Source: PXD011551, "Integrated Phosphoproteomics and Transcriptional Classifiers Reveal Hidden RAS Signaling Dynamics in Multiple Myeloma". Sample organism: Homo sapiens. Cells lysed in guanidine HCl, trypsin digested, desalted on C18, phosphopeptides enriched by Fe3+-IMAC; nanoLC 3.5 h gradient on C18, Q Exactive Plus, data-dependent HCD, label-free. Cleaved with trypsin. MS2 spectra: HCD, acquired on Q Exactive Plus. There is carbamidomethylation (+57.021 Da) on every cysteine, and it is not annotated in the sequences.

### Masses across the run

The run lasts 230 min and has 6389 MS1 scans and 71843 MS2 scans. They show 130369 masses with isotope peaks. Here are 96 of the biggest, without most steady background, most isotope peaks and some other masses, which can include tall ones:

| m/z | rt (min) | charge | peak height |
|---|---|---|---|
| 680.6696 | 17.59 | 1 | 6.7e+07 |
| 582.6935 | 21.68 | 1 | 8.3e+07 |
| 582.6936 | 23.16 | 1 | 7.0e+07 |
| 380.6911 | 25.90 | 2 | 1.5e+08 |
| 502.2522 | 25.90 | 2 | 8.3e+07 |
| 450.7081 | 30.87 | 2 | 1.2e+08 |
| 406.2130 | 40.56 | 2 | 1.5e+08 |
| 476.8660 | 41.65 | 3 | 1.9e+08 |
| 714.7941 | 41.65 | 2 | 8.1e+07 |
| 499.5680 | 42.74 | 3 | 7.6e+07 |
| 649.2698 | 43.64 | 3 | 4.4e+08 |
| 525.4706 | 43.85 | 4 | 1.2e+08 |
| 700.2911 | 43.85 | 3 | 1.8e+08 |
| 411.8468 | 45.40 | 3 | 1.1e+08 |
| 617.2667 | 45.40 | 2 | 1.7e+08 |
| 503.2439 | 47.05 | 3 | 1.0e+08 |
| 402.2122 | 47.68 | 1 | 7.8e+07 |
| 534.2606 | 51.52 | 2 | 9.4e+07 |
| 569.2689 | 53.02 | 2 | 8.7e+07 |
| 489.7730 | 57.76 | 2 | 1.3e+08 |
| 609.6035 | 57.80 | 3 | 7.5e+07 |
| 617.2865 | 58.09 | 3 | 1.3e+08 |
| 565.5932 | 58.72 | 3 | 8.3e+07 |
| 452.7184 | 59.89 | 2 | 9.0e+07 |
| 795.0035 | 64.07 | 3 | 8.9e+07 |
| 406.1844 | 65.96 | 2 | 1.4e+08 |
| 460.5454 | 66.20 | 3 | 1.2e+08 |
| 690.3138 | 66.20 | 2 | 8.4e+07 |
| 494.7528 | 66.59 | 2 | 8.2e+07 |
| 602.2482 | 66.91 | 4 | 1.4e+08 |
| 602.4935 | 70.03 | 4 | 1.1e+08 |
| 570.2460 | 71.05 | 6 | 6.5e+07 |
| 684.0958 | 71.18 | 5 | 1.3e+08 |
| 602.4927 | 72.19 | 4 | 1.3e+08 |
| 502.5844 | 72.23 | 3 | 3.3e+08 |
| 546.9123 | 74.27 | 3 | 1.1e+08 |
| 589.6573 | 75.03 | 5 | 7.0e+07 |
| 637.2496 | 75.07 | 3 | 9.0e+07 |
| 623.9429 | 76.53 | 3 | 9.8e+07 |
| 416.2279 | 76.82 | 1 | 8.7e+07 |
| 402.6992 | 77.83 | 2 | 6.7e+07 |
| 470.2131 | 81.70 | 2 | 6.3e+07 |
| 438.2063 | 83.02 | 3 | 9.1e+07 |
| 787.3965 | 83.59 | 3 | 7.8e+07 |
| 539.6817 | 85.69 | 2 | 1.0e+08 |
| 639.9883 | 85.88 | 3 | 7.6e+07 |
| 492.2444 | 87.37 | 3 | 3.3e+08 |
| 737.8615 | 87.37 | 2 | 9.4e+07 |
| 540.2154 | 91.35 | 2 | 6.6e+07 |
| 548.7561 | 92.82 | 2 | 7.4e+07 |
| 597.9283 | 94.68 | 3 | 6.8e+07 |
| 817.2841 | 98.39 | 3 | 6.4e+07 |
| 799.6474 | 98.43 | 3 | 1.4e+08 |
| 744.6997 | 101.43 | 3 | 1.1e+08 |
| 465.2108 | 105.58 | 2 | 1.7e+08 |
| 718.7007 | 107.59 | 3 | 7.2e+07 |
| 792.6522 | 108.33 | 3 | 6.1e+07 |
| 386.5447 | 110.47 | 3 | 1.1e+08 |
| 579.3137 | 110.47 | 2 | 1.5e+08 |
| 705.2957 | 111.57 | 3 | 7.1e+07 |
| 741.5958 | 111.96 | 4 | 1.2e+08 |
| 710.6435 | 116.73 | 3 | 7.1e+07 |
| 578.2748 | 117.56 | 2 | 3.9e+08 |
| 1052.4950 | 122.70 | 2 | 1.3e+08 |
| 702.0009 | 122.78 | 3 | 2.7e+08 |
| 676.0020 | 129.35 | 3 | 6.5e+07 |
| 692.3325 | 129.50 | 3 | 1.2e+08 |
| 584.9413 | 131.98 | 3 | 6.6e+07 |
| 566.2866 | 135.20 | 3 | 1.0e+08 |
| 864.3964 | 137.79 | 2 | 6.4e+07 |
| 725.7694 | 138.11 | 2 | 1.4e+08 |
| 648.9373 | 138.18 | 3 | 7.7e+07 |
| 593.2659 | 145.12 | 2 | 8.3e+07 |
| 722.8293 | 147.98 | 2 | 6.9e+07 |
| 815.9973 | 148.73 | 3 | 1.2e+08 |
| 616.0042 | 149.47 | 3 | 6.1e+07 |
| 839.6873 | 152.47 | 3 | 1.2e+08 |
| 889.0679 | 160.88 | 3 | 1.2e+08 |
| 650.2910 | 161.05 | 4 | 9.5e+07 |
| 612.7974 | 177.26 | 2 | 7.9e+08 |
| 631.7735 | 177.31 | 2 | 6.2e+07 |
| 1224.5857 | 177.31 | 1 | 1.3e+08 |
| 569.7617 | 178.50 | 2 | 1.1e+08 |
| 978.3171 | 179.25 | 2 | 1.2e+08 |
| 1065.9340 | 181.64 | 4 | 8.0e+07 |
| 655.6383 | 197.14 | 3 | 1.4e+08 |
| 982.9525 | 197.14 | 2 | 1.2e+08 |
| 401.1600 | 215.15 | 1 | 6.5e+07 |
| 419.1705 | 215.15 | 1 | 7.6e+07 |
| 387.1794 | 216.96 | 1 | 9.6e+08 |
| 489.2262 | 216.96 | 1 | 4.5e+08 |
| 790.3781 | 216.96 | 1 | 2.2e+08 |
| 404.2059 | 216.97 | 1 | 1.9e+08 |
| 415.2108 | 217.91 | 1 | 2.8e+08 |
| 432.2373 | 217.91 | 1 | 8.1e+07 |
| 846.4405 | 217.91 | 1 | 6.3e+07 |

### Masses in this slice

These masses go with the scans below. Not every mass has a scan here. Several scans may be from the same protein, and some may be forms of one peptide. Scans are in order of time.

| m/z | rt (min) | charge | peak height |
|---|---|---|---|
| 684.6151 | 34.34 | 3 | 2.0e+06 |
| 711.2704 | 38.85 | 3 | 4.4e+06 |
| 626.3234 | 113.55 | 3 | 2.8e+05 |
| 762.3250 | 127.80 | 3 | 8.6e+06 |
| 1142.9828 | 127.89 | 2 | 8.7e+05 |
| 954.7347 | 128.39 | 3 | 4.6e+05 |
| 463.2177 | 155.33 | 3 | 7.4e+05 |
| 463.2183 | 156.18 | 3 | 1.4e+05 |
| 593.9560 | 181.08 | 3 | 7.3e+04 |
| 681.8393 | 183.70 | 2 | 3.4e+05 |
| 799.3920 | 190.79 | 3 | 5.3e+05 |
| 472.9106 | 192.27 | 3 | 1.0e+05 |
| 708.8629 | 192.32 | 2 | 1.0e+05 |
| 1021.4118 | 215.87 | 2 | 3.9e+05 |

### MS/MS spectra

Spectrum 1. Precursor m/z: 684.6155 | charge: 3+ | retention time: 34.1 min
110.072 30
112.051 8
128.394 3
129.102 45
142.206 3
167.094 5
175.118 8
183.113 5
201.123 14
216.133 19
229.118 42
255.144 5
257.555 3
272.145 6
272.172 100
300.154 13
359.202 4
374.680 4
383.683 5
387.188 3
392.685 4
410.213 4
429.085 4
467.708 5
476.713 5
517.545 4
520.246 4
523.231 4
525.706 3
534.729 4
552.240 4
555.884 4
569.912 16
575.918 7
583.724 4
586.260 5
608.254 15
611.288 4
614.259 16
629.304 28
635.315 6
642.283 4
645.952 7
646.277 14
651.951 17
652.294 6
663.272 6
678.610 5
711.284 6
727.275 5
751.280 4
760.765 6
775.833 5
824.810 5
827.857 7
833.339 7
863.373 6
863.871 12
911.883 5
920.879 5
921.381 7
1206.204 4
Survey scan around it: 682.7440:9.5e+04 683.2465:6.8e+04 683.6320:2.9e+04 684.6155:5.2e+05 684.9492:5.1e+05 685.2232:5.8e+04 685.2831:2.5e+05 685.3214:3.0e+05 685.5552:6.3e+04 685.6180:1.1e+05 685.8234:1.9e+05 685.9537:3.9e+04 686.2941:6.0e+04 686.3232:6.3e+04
Candidate: IDASKNEEDEGHSNSS(ph)PR
Estimated probability: 45%
Alternatives: IDASKNEEDEGHS(ph)NSSPR (confidence 30%); IDASKNEEDEGHSNS(ph)SPR (confidence 25%)
Same sequence; the site is what is uncertain.
From: Heterogeneous nuclear ribonucleoprotein D0 (HNRNPD, Q14103)
Identified fragments, assuming the first: {"immonium H": 110.072, "y1": 175.118, "a2": 201.123, "internal-SK": 216.133, "b2": 229.118, "y2-NH3": 255.144, "y2": 272.172, "b3": 300.154, "y7-H3PO4^2+": 383.683, "b4": 387.188, "y9-H3PO4^2+": 476.713, "y9^2+": 525.706, "y6-H3PO4": 629.304, "precursor-H3PO4^3+": 651.951, "precursor-H2O^3+": 678.610, "y6": 727.275, "y13-NH3^2+": 760.765, "y14-NH3^2+": 824.810, "y15-H3PO4^2+": 827.857, "y14^2+": 833.339, "y16-H3PO4^2+": 863.373, "y17-H3PO4^2+": 920.879, "y17-H3PO4^2+ iso1": 921.381}

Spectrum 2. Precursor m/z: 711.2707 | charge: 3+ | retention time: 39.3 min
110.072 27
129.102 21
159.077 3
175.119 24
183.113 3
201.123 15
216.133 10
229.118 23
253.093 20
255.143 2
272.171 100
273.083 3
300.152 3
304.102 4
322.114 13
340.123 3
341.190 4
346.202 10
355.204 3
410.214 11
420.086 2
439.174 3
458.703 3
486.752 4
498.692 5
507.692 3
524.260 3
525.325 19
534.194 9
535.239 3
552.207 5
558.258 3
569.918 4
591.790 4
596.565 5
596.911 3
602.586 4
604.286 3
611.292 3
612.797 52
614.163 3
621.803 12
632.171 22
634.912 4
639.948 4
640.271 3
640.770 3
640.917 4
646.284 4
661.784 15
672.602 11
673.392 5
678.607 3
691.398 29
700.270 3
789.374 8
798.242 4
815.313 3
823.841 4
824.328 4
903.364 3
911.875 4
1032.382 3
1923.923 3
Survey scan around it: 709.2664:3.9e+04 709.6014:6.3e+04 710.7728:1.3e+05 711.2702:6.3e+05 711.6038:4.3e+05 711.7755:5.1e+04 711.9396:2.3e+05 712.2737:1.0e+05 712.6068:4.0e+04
Candidate: IDASKNEEDEGHS(ph)NSS(ph)PR
Estimated probability: 55%
Alternatives: IDASKNEEDEGHSNS(ph)S(ph)PR (confidence 35%)
Same sequence; the site is what is uncertain.
From: Heterogeneous nuclear ribonucleoprotein D0 (HNRNPD, Q14103)
Identified fragments, assuming the first: {"immonium H": 110.072, "y1": 175.119, "a2": 201.123, "b2": 229.118, "y2-NH3": 255.143, "y2": 272.171, "b3": 300.152, "y3-H3PO4": 341.190, "y3": 439.174, "precursor-H3PO4^3+": 678.607, "y14-H3PO4^2+": 824.328, "y9-H3PO4": 1032.382}

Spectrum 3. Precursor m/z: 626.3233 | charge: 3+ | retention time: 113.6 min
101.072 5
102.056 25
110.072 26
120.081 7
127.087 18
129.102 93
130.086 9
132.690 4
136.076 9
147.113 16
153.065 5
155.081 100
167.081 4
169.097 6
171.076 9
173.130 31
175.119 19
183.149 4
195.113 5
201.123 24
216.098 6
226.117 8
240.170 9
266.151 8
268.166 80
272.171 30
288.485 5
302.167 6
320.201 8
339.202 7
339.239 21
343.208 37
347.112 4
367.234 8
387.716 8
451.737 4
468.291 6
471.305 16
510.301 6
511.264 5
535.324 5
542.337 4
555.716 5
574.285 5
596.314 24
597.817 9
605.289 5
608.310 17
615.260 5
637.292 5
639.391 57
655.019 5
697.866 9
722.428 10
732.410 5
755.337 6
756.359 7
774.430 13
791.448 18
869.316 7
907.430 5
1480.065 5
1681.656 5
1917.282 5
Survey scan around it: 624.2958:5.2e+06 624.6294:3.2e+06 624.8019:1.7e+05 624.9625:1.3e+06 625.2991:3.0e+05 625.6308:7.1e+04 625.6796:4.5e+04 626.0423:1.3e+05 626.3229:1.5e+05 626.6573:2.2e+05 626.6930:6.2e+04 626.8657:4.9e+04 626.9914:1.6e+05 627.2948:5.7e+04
Candidate: PGLVTVTSSQST(ph)PAKAPR
Estimated probability: 80%
Alternatives: PGLVTVTSSQS(ph)TPAKAPR (confidence 10%)
Same sequence; the site is what is uncertain.
From: Denticleless protein homolog (DTL, Q9NZJ0)
Identified fragments, assuming the first: {"immonium Q": 101.072, "a2": 127.087, "b2": 155.081, "internal-PA": 169.097, "internal-VT-CO": 173.130, "y1": 175.119, "internal-VT": 201.123, "internal-SQ": 216.098, "a3": 240.170, "b3": 268.166, "y2": 272.171, "y6^2+": 320.201, "a4": 339.239, "y3": 343.208, "b4": 367.234, "y4": 471.305, "y5": 542.337, "y11^2+": 605.289, "y6": 639.391, "y7-H3PO4": 722.428, "y8": 907.430}

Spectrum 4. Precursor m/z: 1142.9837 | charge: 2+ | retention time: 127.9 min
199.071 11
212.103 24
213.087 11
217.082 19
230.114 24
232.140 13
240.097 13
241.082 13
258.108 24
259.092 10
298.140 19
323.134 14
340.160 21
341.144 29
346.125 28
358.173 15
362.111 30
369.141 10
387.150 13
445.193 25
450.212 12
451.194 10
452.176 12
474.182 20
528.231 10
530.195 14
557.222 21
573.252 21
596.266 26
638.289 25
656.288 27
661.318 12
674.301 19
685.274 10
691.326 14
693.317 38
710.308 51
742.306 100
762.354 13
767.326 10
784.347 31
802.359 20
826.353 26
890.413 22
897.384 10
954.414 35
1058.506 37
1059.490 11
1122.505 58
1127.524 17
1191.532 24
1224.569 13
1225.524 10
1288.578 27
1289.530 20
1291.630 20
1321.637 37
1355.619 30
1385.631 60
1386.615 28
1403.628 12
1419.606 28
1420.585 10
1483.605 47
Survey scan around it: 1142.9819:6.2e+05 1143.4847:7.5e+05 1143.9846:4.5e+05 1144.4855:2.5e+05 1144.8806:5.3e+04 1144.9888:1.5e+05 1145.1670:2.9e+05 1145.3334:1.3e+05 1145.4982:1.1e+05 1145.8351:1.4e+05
Candidate: VSEEQTQPPS(ph)PAGAGMSTAM(ox)GR
Estimated probability: 99%
From: Gamma-interferon-inducible protein 16 (IFI16, Q16666)
Identified fragments: {"internal-SE-H2O": 199.071, "internal-QT-H2O": 212.103, "internal-SE": 217.082, "internal-QT": 230.114, "y2": 232.140, "internal-EQ-H2O": 240.097, "internal-EE-H2O": 241.082, "internal-EQ": 258.108, "internal-EE": 259.092, "b3-H2O": 298.140, "internal-QTQ-H2O": 340.160, "internal-SEE": 346.125, "internal-QTQ": 358.173, "internal-PPS(ph)": 362.111, "internal-EEQ-H2O": 369.141, "internal-EEQ": 387.150, "b4": 445.193, "y4": 450.212, "internal-SEEQ": 474.182, "b5": 573.252, "y13-H3PO4^2+": 596.266, "y6": 638.289, "b6-H2O": 656.288, "b6": 674.301, "y14-NH3^2+": 685.274, "y15-H3PO4^2+": 693.317, "y15-CH4SO^2+": 710.308, "y15^2+": 742.306, "y8-CH4SO": 762.354, "b7-H2O": 784.347, "b7": 802.359, "y8": 826.353, "y10-CH4SO": 890.413, "y9": 897.384, "y10": 954.414, "y12-CH4SO": 1058.506, "y12": 1122.505, "y13-H3PO4": 1191.532, "y14-H3PO4": 1288.578, "y15-H3PO4": 1385.631, "y15-CH4SO": 1419.606, "y15": 1483.605}

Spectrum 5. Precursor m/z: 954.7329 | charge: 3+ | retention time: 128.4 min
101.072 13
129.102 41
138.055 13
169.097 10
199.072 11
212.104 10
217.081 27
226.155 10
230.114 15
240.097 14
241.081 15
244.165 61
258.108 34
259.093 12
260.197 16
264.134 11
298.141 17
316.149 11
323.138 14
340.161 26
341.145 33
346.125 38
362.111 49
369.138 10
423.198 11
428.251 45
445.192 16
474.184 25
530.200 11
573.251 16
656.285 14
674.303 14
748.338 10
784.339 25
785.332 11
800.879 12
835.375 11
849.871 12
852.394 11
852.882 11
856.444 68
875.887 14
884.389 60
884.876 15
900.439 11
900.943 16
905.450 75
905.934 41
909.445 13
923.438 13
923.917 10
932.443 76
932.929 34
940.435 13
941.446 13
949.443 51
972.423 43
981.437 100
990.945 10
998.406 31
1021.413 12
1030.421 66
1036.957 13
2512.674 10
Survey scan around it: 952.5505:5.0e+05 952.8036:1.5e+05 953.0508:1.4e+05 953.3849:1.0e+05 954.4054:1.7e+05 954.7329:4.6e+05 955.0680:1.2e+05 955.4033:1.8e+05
Candidate: VSEEQTQPPS(ph)PAGAGM(ox)STAMGRS(ph)PSPK via the M+1 peak
Estimated probability: 40%
Alternatives: VSEEQTQPPS(ph)PAGAGMS(ph)TAM(ox)GRSPSPK via the M+1 peak (confidence 20%); VSEEQTQPPS(ph)PAGAGM(ox)S(ph)TAMGRSPSPK via the M+1 peak (confidence 15%); VSEEQTQPPS(ph)PAGAGM(ox)ST(ph)AMGRSPSPK via the M+1 peak (confidence 10%)
Same sequence; the site is what is uncertain.
From: Gamma-interferon-inducible protein 16 (IFI16, Q16666)
Identified fragments, assuming the first: {"immonium Q": 101.072, "y1-H2O": 129.102, "b2-H2O": 169.097, "y2-H2O": 226.155, "y2": 244.165, "b3-H2O": 298.141, "b3": 316.149, "internal-SEE": 346.125, "internal-PPS(ph)": 362.111, "y4": 428.251, "b4": 445.192, "internal-SEEQ": 474.184, "internal-PPS(ph)PA": 530.200, "b5": 573.251, "b6-H2O": 656.285, "b6": 674.303, "b7-H2O": 784.339, "b7-NH3": 785.332, "y17-H3PO4^2+": 800.879, "y17^2+": 849.871, "y18-H3PO4^2+": 884.389, "y20-H3PO4^2+": 981.437, "y20-H2O^2+": 1021.413, "y20^2+": 1030.421}

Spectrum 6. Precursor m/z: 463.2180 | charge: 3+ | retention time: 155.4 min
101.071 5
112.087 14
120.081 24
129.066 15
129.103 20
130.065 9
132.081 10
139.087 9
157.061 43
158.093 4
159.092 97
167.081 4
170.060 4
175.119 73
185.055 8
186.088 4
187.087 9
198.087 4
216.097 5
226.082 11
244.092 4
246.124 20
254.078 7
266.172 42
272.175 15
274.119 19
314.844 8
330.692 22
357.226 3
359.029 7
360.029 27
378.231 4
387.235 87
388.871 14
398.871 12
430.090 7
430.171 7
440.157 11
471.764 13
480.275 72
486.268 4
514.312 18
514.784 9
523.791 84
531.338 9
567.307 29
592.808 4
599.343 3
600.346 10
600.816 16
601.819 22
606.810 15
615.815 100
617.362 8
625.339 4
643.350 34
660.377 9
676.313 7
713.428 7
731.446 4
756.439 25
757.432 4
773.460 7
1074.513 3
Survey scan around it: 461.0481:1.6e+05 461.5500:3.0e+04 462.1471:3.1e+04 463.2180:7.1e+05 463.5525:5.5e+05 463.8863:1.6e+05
Candidate: SS(ph)SSWIESLRR
Estimated probability: 80%
Alternatives: S(ph)SSSWIESLRR (confidence 15%)
Same sequence; the site is what is uncertain.
From: Phospholipid-transporting ATPase ID (ATP8B2, P98198)
Identified fragments, assuming the first: {"immonium R-NH3": 112.087, "b2-H3PO4": 157.061, "y1-NH3": 158.093, "immonium W": 159.092, "y1": 175.119, "b3-H3PO4": 244.092, "internal-SW-CO": 246.124, "y4^2+": 266.172, "internal-SW": 274.119, "y5^2+": 330.692, "internal-SLR": 357.226, "y6-H2O^2+": 378.231, "y6^2+": 387.235, "y7-NH3^2+": 471.764, "y7^2+": 480.275, "internal-ESLR": 486.268, "y4-NH3": 514.312, "y8-H2O^2+": 514.784, "y8^2+": 523.791, "y4": 531.338, "y9^2+": 567.307, "y10-H3PO4^2+": 601.819, "y5-NH3": 643.350, "y5": 660.377, "y6-NH3": 756.439, "y6": 773.460}

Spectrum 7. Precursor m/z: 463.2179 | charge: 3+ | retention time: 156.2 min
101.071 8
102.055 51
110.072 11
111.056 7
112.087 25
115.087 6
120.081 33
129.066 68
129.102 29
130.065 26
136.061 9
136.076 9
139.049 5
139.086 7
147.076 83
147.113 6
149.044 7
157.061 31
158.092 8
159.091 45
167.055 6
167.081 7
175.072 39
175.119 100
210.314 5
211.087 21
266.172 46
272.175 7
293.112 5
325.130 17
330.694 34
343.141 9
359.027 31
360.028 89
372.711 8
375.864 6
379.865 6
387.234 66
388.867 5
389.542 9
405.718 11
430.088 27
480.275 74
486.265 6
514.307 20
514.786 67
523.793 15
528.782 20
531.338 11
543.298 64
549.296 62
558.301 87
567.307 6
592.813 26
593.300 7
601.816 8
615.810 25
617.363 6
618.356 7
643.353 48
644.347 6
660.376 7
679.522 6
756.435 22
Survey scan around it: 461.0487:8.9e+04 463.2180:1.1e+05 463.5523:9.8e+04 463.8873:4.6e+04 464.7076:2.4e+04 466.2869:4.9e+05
Candidate: SSSS(ph)WIESLRR
Estimated probability: 50%
Alternatives: SSS(ph)SWIESLRR (confidence 40%)
Same sequence; the site is what is uncertain.
From: Phospholipid-transporting ATPase ID (ATP8B2, P98198)
Identified fragments, assuming the first: {"immonium E": 102.055, "immonium R-NH3": 112.087, "a2": 147.076, "b2-H2O": 157.061, "y1-NH3": 158.092, "immonium W": 159.091, "b2": 175.072, "y1": 175.119, "y4^2+": 266.172, "y5^2+": 330.694, "y6^2+": 387.234, "y7^2+": 480.275, "internal-ESLR": 486.265, "y4-NH3": 514.307, "y8-H3PO4^2+": 514.786, "y4": 531.338, "y9-H3PO4^2+": 558.301, "y10-H3PO4^2+": 601.816, "y5-NH3": 643.353, "y5": 660.376, "y6-NH3": 756.435}

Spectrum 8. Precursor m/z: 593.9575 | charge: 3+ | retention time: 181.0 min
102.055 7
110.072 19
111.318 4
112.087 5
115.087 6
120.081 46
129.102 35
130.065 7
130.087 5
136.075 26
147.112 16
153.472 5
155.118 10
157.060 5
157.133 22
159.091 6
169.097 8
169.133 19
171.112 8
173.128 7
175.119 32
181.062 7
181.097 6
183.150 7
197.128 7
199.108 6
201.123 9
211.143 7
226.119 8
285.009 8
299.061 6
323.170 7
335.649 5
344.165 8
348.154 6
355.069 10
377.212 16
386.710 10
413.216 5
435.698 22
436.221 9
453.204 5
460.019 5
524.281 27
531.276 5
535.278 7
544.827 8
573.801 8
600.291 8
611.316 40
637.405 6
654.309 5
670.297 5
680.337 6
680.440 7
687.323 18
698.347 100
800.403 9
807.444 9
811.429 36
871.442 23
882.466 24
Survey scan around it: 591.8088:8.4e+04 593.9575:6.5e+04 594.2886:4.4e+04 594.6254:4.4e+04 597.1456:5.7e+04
Candidate: NM(ox)RLS(ph)SLALSSFTTR
Estimated probability: 60%
Alternatives: NM(ox)RLSS(ph)LALSSFTTR (confidence 25%)
Same sequence; the site is what is uncertain.
From: Phospholipid-transporting ATPase ID (ATP8B2, P98198)
Identified fragments, assuming the first: {"immonium R-NH3": 112.087, "immonium F": 120.081, "internal-SL-CO": 173.128, "y1": 175.119, "internal-SL": 201.123, "b6-H3PO4^2+": 344.165, "y3": 377.212, "b8-H3PO4^2+": 436.221, "y4": 524.281, "b4": 531.276, "b5-H3PO4": 600.291, "y5": 611.316, "y6-H2O": 680.337, "b6-H3PO4": 687.323, "y6": 698.347, "b7-H3PO4": 800.403, "y7": 811.429, "b8-H3PO4": 871.442, "y8": 882.466}

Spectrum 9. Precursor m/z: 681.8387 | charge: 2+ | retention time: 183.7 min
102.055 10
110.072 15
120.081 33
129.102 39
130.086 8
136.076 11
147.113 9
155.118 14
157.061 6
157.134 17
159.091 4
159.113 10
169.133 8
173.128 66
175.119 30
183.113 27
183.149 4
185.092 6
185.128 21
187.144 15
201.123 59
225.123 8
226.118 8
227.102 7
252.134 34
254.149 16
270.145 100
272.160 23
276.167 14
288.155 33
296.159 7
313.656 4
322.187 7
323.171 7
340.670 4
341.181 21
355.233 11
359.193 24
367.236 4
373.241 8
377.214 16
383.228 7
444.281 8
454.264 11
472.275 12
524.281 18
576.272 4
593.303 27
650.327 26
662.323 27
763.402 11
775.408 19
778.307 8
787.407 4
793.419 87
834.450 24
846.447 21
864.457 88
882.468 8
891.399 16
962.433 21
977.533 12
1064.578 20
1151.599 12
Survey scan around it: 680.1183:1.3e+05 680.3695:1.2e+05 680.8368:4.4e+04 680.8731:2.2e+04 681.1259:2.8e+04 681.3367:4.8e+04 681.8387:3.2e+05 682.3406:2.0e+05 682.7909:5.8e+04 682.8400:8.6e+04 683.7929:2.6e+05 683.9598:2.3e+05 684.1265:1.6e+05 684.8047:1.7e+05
Candidate: LSSLALSS(ph)FTTR
Estimated probability: 95%
From: Phospholipid-transporting ATPase ID (ATP8B2, P98198)
Identified fragments: {"immonium F": 120.081, "internal-LA-CO": 157.134, "a2": 173.128, "y1": 175.119, "b2-H2O": 183.113, "internal-LA": 185.128, "b2": 201.123, "internal-SLA-H2O": 254.149, "b3-H2O": 270.145, "internal-SLA": 272.160, "y2": 276.167, "b3": 288.155, "y6-H3PO4^2+": 340.670, "internal-SSLA": 359.193, "y3": 377.214, "b4-H2O": 383.228, "a5": 444.281, "b5-H2O": 454.264, "b5": 472.275, "y4": 524.281, "y5-H3PO4": 593.303, "y6": 778.307, "y7-H3PO4": 793.419, "y8-H3PO4": 864.457, "y7": 891.399, "y8": 962.433, "y9-H3PO4": 977.533, "y10-H3PO4": 1064.578, "y11-H3PO4": 1151.599}

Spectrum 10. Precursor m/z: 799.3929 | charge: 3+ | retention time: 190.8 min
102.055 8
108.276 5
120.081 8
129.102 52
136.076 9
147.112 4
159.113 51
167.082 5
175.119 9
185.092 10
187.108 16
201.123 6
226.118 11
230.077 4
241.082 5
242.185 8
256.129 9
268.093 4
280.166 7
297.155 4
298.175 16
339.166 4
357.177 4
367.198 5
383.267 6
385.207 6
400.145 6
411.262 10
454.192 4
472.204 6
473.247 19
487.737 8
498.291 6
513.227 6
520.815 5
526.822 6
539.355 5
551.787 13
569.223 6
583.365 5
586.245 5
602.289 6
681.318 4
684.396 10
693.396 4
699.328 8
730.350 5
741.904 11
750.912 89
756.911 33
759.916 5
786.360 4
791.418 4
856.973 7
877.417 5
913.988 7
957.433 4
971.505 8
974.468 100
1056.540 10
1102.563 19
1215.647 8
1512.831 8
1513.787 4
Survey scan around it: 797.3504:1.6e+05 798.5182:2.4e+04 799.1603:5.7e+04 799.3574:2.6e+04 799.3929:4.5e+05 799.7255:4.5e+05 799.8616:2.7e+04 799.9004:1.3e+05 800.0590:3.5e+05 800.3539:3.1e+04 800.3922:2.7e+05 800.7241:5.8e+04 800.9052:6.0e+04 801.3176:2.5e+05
Candidate: SVS(ph)TDNLSPSLLKPFQEGPSGR
Estimated probability: 80%
Alternatives: SVST(ph)DNLSPSLLKPFQEGPSGR (confidence 15%)
Same sequence; the site is what is uncertain.
From: Rho GTPase-activating protein 9 (ARHGAP9, Q9BRR9)
Identified fragments, assuming the first: {"immonium E": 102.055, "immonium F": 120.081, "a2": 159.113, "internal-SP-H2O": 167.082, "y1": 175.119, "internal-SP": 185.092, "b2": 187.108, "internal-LS": 201.123, "internal-DN": 230.077, "internal-LK": 242.185, "b3-H3PO4": 256.129, "internal-LSP-H2O": 280.166, "internal-LSP": 298.175, "b4-H3PO4": 357.177, "internal-LSPS": 385.207, "internal-PSLL": 411.262, "b5-H3PO4": 472.204, "y5": 473.247, "y9^2+": 487.737, "internal-PSLLK": 539.355, "y10^2+": 551.787, "b6-H3PO4": 586.245, "y6": 602.289, "b7-H3PO4": 699.328, "y7": 730.350, "y14^2+": 756.911, "b8-H3PO4": 786.360, "y15-H2O^2+": 791.418, "y16^2+": 856.973, "y8": 877.417, "y17^2+": 913.988, "y18^2+": 971.505, "y9": 974.468, "y20-H3PO4^2+": 1056.540, "y10": 1102.563, "y11": 1215.647}

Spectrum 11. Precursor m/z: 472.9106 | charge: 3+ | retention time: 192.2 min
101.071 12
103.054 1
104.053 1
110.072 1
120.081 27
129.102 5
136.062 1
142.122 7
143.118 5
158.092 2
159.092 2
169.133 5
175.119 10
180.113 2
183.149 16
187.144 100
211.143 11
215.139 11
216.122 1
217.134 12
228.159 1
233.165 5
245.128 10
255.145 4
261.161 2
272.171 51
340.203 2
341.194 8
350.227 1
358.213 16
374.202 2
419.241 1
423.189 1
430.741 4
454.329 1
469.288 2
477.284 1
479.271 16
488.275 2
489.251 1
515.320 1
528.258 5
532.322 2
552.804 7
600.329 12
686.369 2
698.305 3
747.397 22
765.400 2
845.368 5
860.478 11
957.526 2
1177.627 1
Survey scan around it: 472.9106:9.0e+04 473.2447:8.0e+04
Candidate: TIFPLFMKS(ph)PR
Estimated probability: 99%
From: Beta-catenin-like protein 1 (CTNNBL1, Q8WYA6)
Identified fragments: {"immonium M": 104.053, "immonium F": 120.081, "y1-NH3": 158.092, "y1": 175.119, "internal-PL-CO": 183.149, "a2": 187.144, "internal-PL": 211.143, "b2": 215.139, "internal-FP-CO": 217.134, "internal-IF-CO": 233.165, "internal-FP": 245.128, "y2-NH3": 255.145, "internal-IF": 261.161, "y2": 272.171, "y3-H3PO4": 341.194, "internal-IFP": 358.213, "y6-H3PO4^2+": 374.202, "y6^2+": 423.189, "y7-H3PO4^2+": 430.741, "y4-H3PO4": 469.288, "y8-H3PO4^2+": 479.271, "internal-PLFM": 489.251, "y8^2+": 528.258, "y9-H3PO4^2+": 552.804, "y5-H3PO4": 600.329, "y5": 698.305, "y6-H3PO4": 747.397, "y6": 845.368, "y7-H3PO4": 860.478, "y8-H3PO4": 957.526}

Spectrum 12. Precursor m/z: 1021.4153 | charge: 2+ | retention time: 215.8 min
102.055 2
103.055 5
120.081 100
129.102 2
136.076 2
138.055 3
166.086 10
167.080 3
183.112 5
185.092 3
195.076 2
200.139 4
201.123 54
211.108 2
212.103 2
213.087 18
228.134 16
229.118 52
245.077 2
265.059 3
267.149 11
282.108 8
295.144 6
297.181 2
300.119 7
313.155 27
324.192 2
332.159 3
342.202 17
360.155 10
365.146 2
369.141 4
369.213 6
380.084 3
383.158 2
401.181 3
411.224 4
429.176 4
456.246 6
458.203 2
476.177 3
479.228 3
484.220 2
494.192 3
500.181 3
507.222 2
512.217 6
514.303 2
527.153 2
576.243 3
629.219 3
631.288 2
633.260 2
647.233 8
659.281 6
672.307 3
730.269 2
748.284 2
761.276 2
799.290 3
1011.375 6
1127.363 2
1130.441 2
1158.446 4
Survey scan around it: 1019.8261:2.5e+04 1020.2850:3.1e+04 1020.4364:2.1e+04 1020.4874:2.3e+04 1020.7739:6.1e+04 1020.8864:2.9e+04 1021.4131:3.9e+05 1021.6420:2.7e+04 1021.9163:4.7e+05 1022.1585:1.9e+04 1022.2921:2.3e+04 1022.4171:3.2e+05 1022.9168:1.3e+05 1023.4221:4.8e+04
Candidate: DILNPDSSMETS(ph)PDFFF
Estimated probability: 65%
Alternatives: DILNPDSSMET(ph)SPDFFF (confidence 15%); DILNPDSS(ph)METSPDFFF (confidence 5%)
Same sequence; the site is what is uncertain.
From: Gamma-interferon-inducible protein 16 (IFI16, Q16666)
Identified fragments, assuming the first: {"immonium E": 102.055, "immonium F": 120.081, "y1": 166.086, "internal-PD-CO": 185.092, "internal-LN-CO": 200.139, "a2": 201.123, "b2-H2O": 211.108, "internal-NP": 212.103, "internal-PD": 213.087, "internal-LN": 228.134, "b2": 229.118, "internal-S(ph)P": 265.059, "internal-PDS-H2O": 282.108, "y2-H2O": 295.144, "internal-PDS": 300.119, "y2": 313.155, "b3-H2O": 324.192, "b3": 342.202, "internal-PDF": 360.155, "internal-S(ph)PD": 380.084, "b4": 456.246, "internal-PDFF": 507.222, "internal-S(ph)PDF": 527.153, "internal-PDSSME": 647.233, "y5": 672.307}

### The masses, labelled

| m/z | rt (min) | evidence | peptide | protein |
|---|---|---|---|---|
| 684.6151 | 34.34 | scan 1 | IDASKNEEDEGHSNSS(ph)PR (site uncertain) | HNRNPD |
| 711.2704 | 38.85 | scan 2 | IDASKNEEDEGHS(ph)NSS(ph)PR (site uncertain) | HNRNPD |
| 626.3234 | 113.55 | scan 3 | PGLVTVTSSQST(ph)PAKAPR (site uncertain) | DTL |
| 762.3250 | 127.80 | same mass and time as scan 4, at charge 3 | VSEEQTQPPS(ph)PAGAGMSTAM(ox)GR | IFI16 |
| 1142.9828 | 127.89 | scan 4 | VSEEQTQPPS(ph)PAGAGMSTAM(ox)GR | IFI16 |
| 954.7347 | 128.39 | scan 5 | VSEEQTQPPS(ph)PAGAGM(ox)STAMGRS(ph)PSPK via the M+1 peak (site uncertain) | IFI16 |
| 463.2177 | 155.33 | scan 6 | SS(ph)SSWIESLRR (site uncertain) | ATP8B2 |
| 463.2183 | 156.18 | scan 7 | SSSS(ph)WIESLRR (site uncertain) | ATP8B2 |
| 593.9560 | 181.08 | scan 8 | NM(ox)RLS(ph)SLALSSFTTR (site uncertain) | ATP8B2 |
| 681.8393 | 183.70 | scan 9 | LSSLALSS(ph)FTTR | ATP8B2 |
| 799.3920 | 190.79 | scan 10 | SVS(ph)TDNLSPSLLKPFQEGPSGR (site uncertain) | ARHGAP9 |
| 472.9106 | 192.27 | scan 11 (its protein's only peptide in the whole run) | TIFPLFMKS(ph)PR | CTNNBL1 (rests on one peptide) |
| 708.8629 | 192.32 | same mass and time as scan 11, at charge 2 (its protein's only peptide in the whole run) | TIFPLFMKS(ph)PR | CTNNBL1 (rests on one peptide) |
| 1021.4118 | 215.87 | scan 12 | DILNPDSSMETS(ph)PDFFF (site uncertain) | IFI16 |

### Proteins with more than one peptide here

- Scans 4, 5 and 12: 3 peptides of Gamma-interferon-inducible protein 16 (IFI16, Q16666). These scans cover residues 144-170 and 769-785 of its 785 residues.
- Scans 6, 7, 8 and 9: 3 peptides of Phospholipid-transporting ATPase ID (ATP8B2, P98198). These scans cover residues 1165-1190 of its 1209 residues.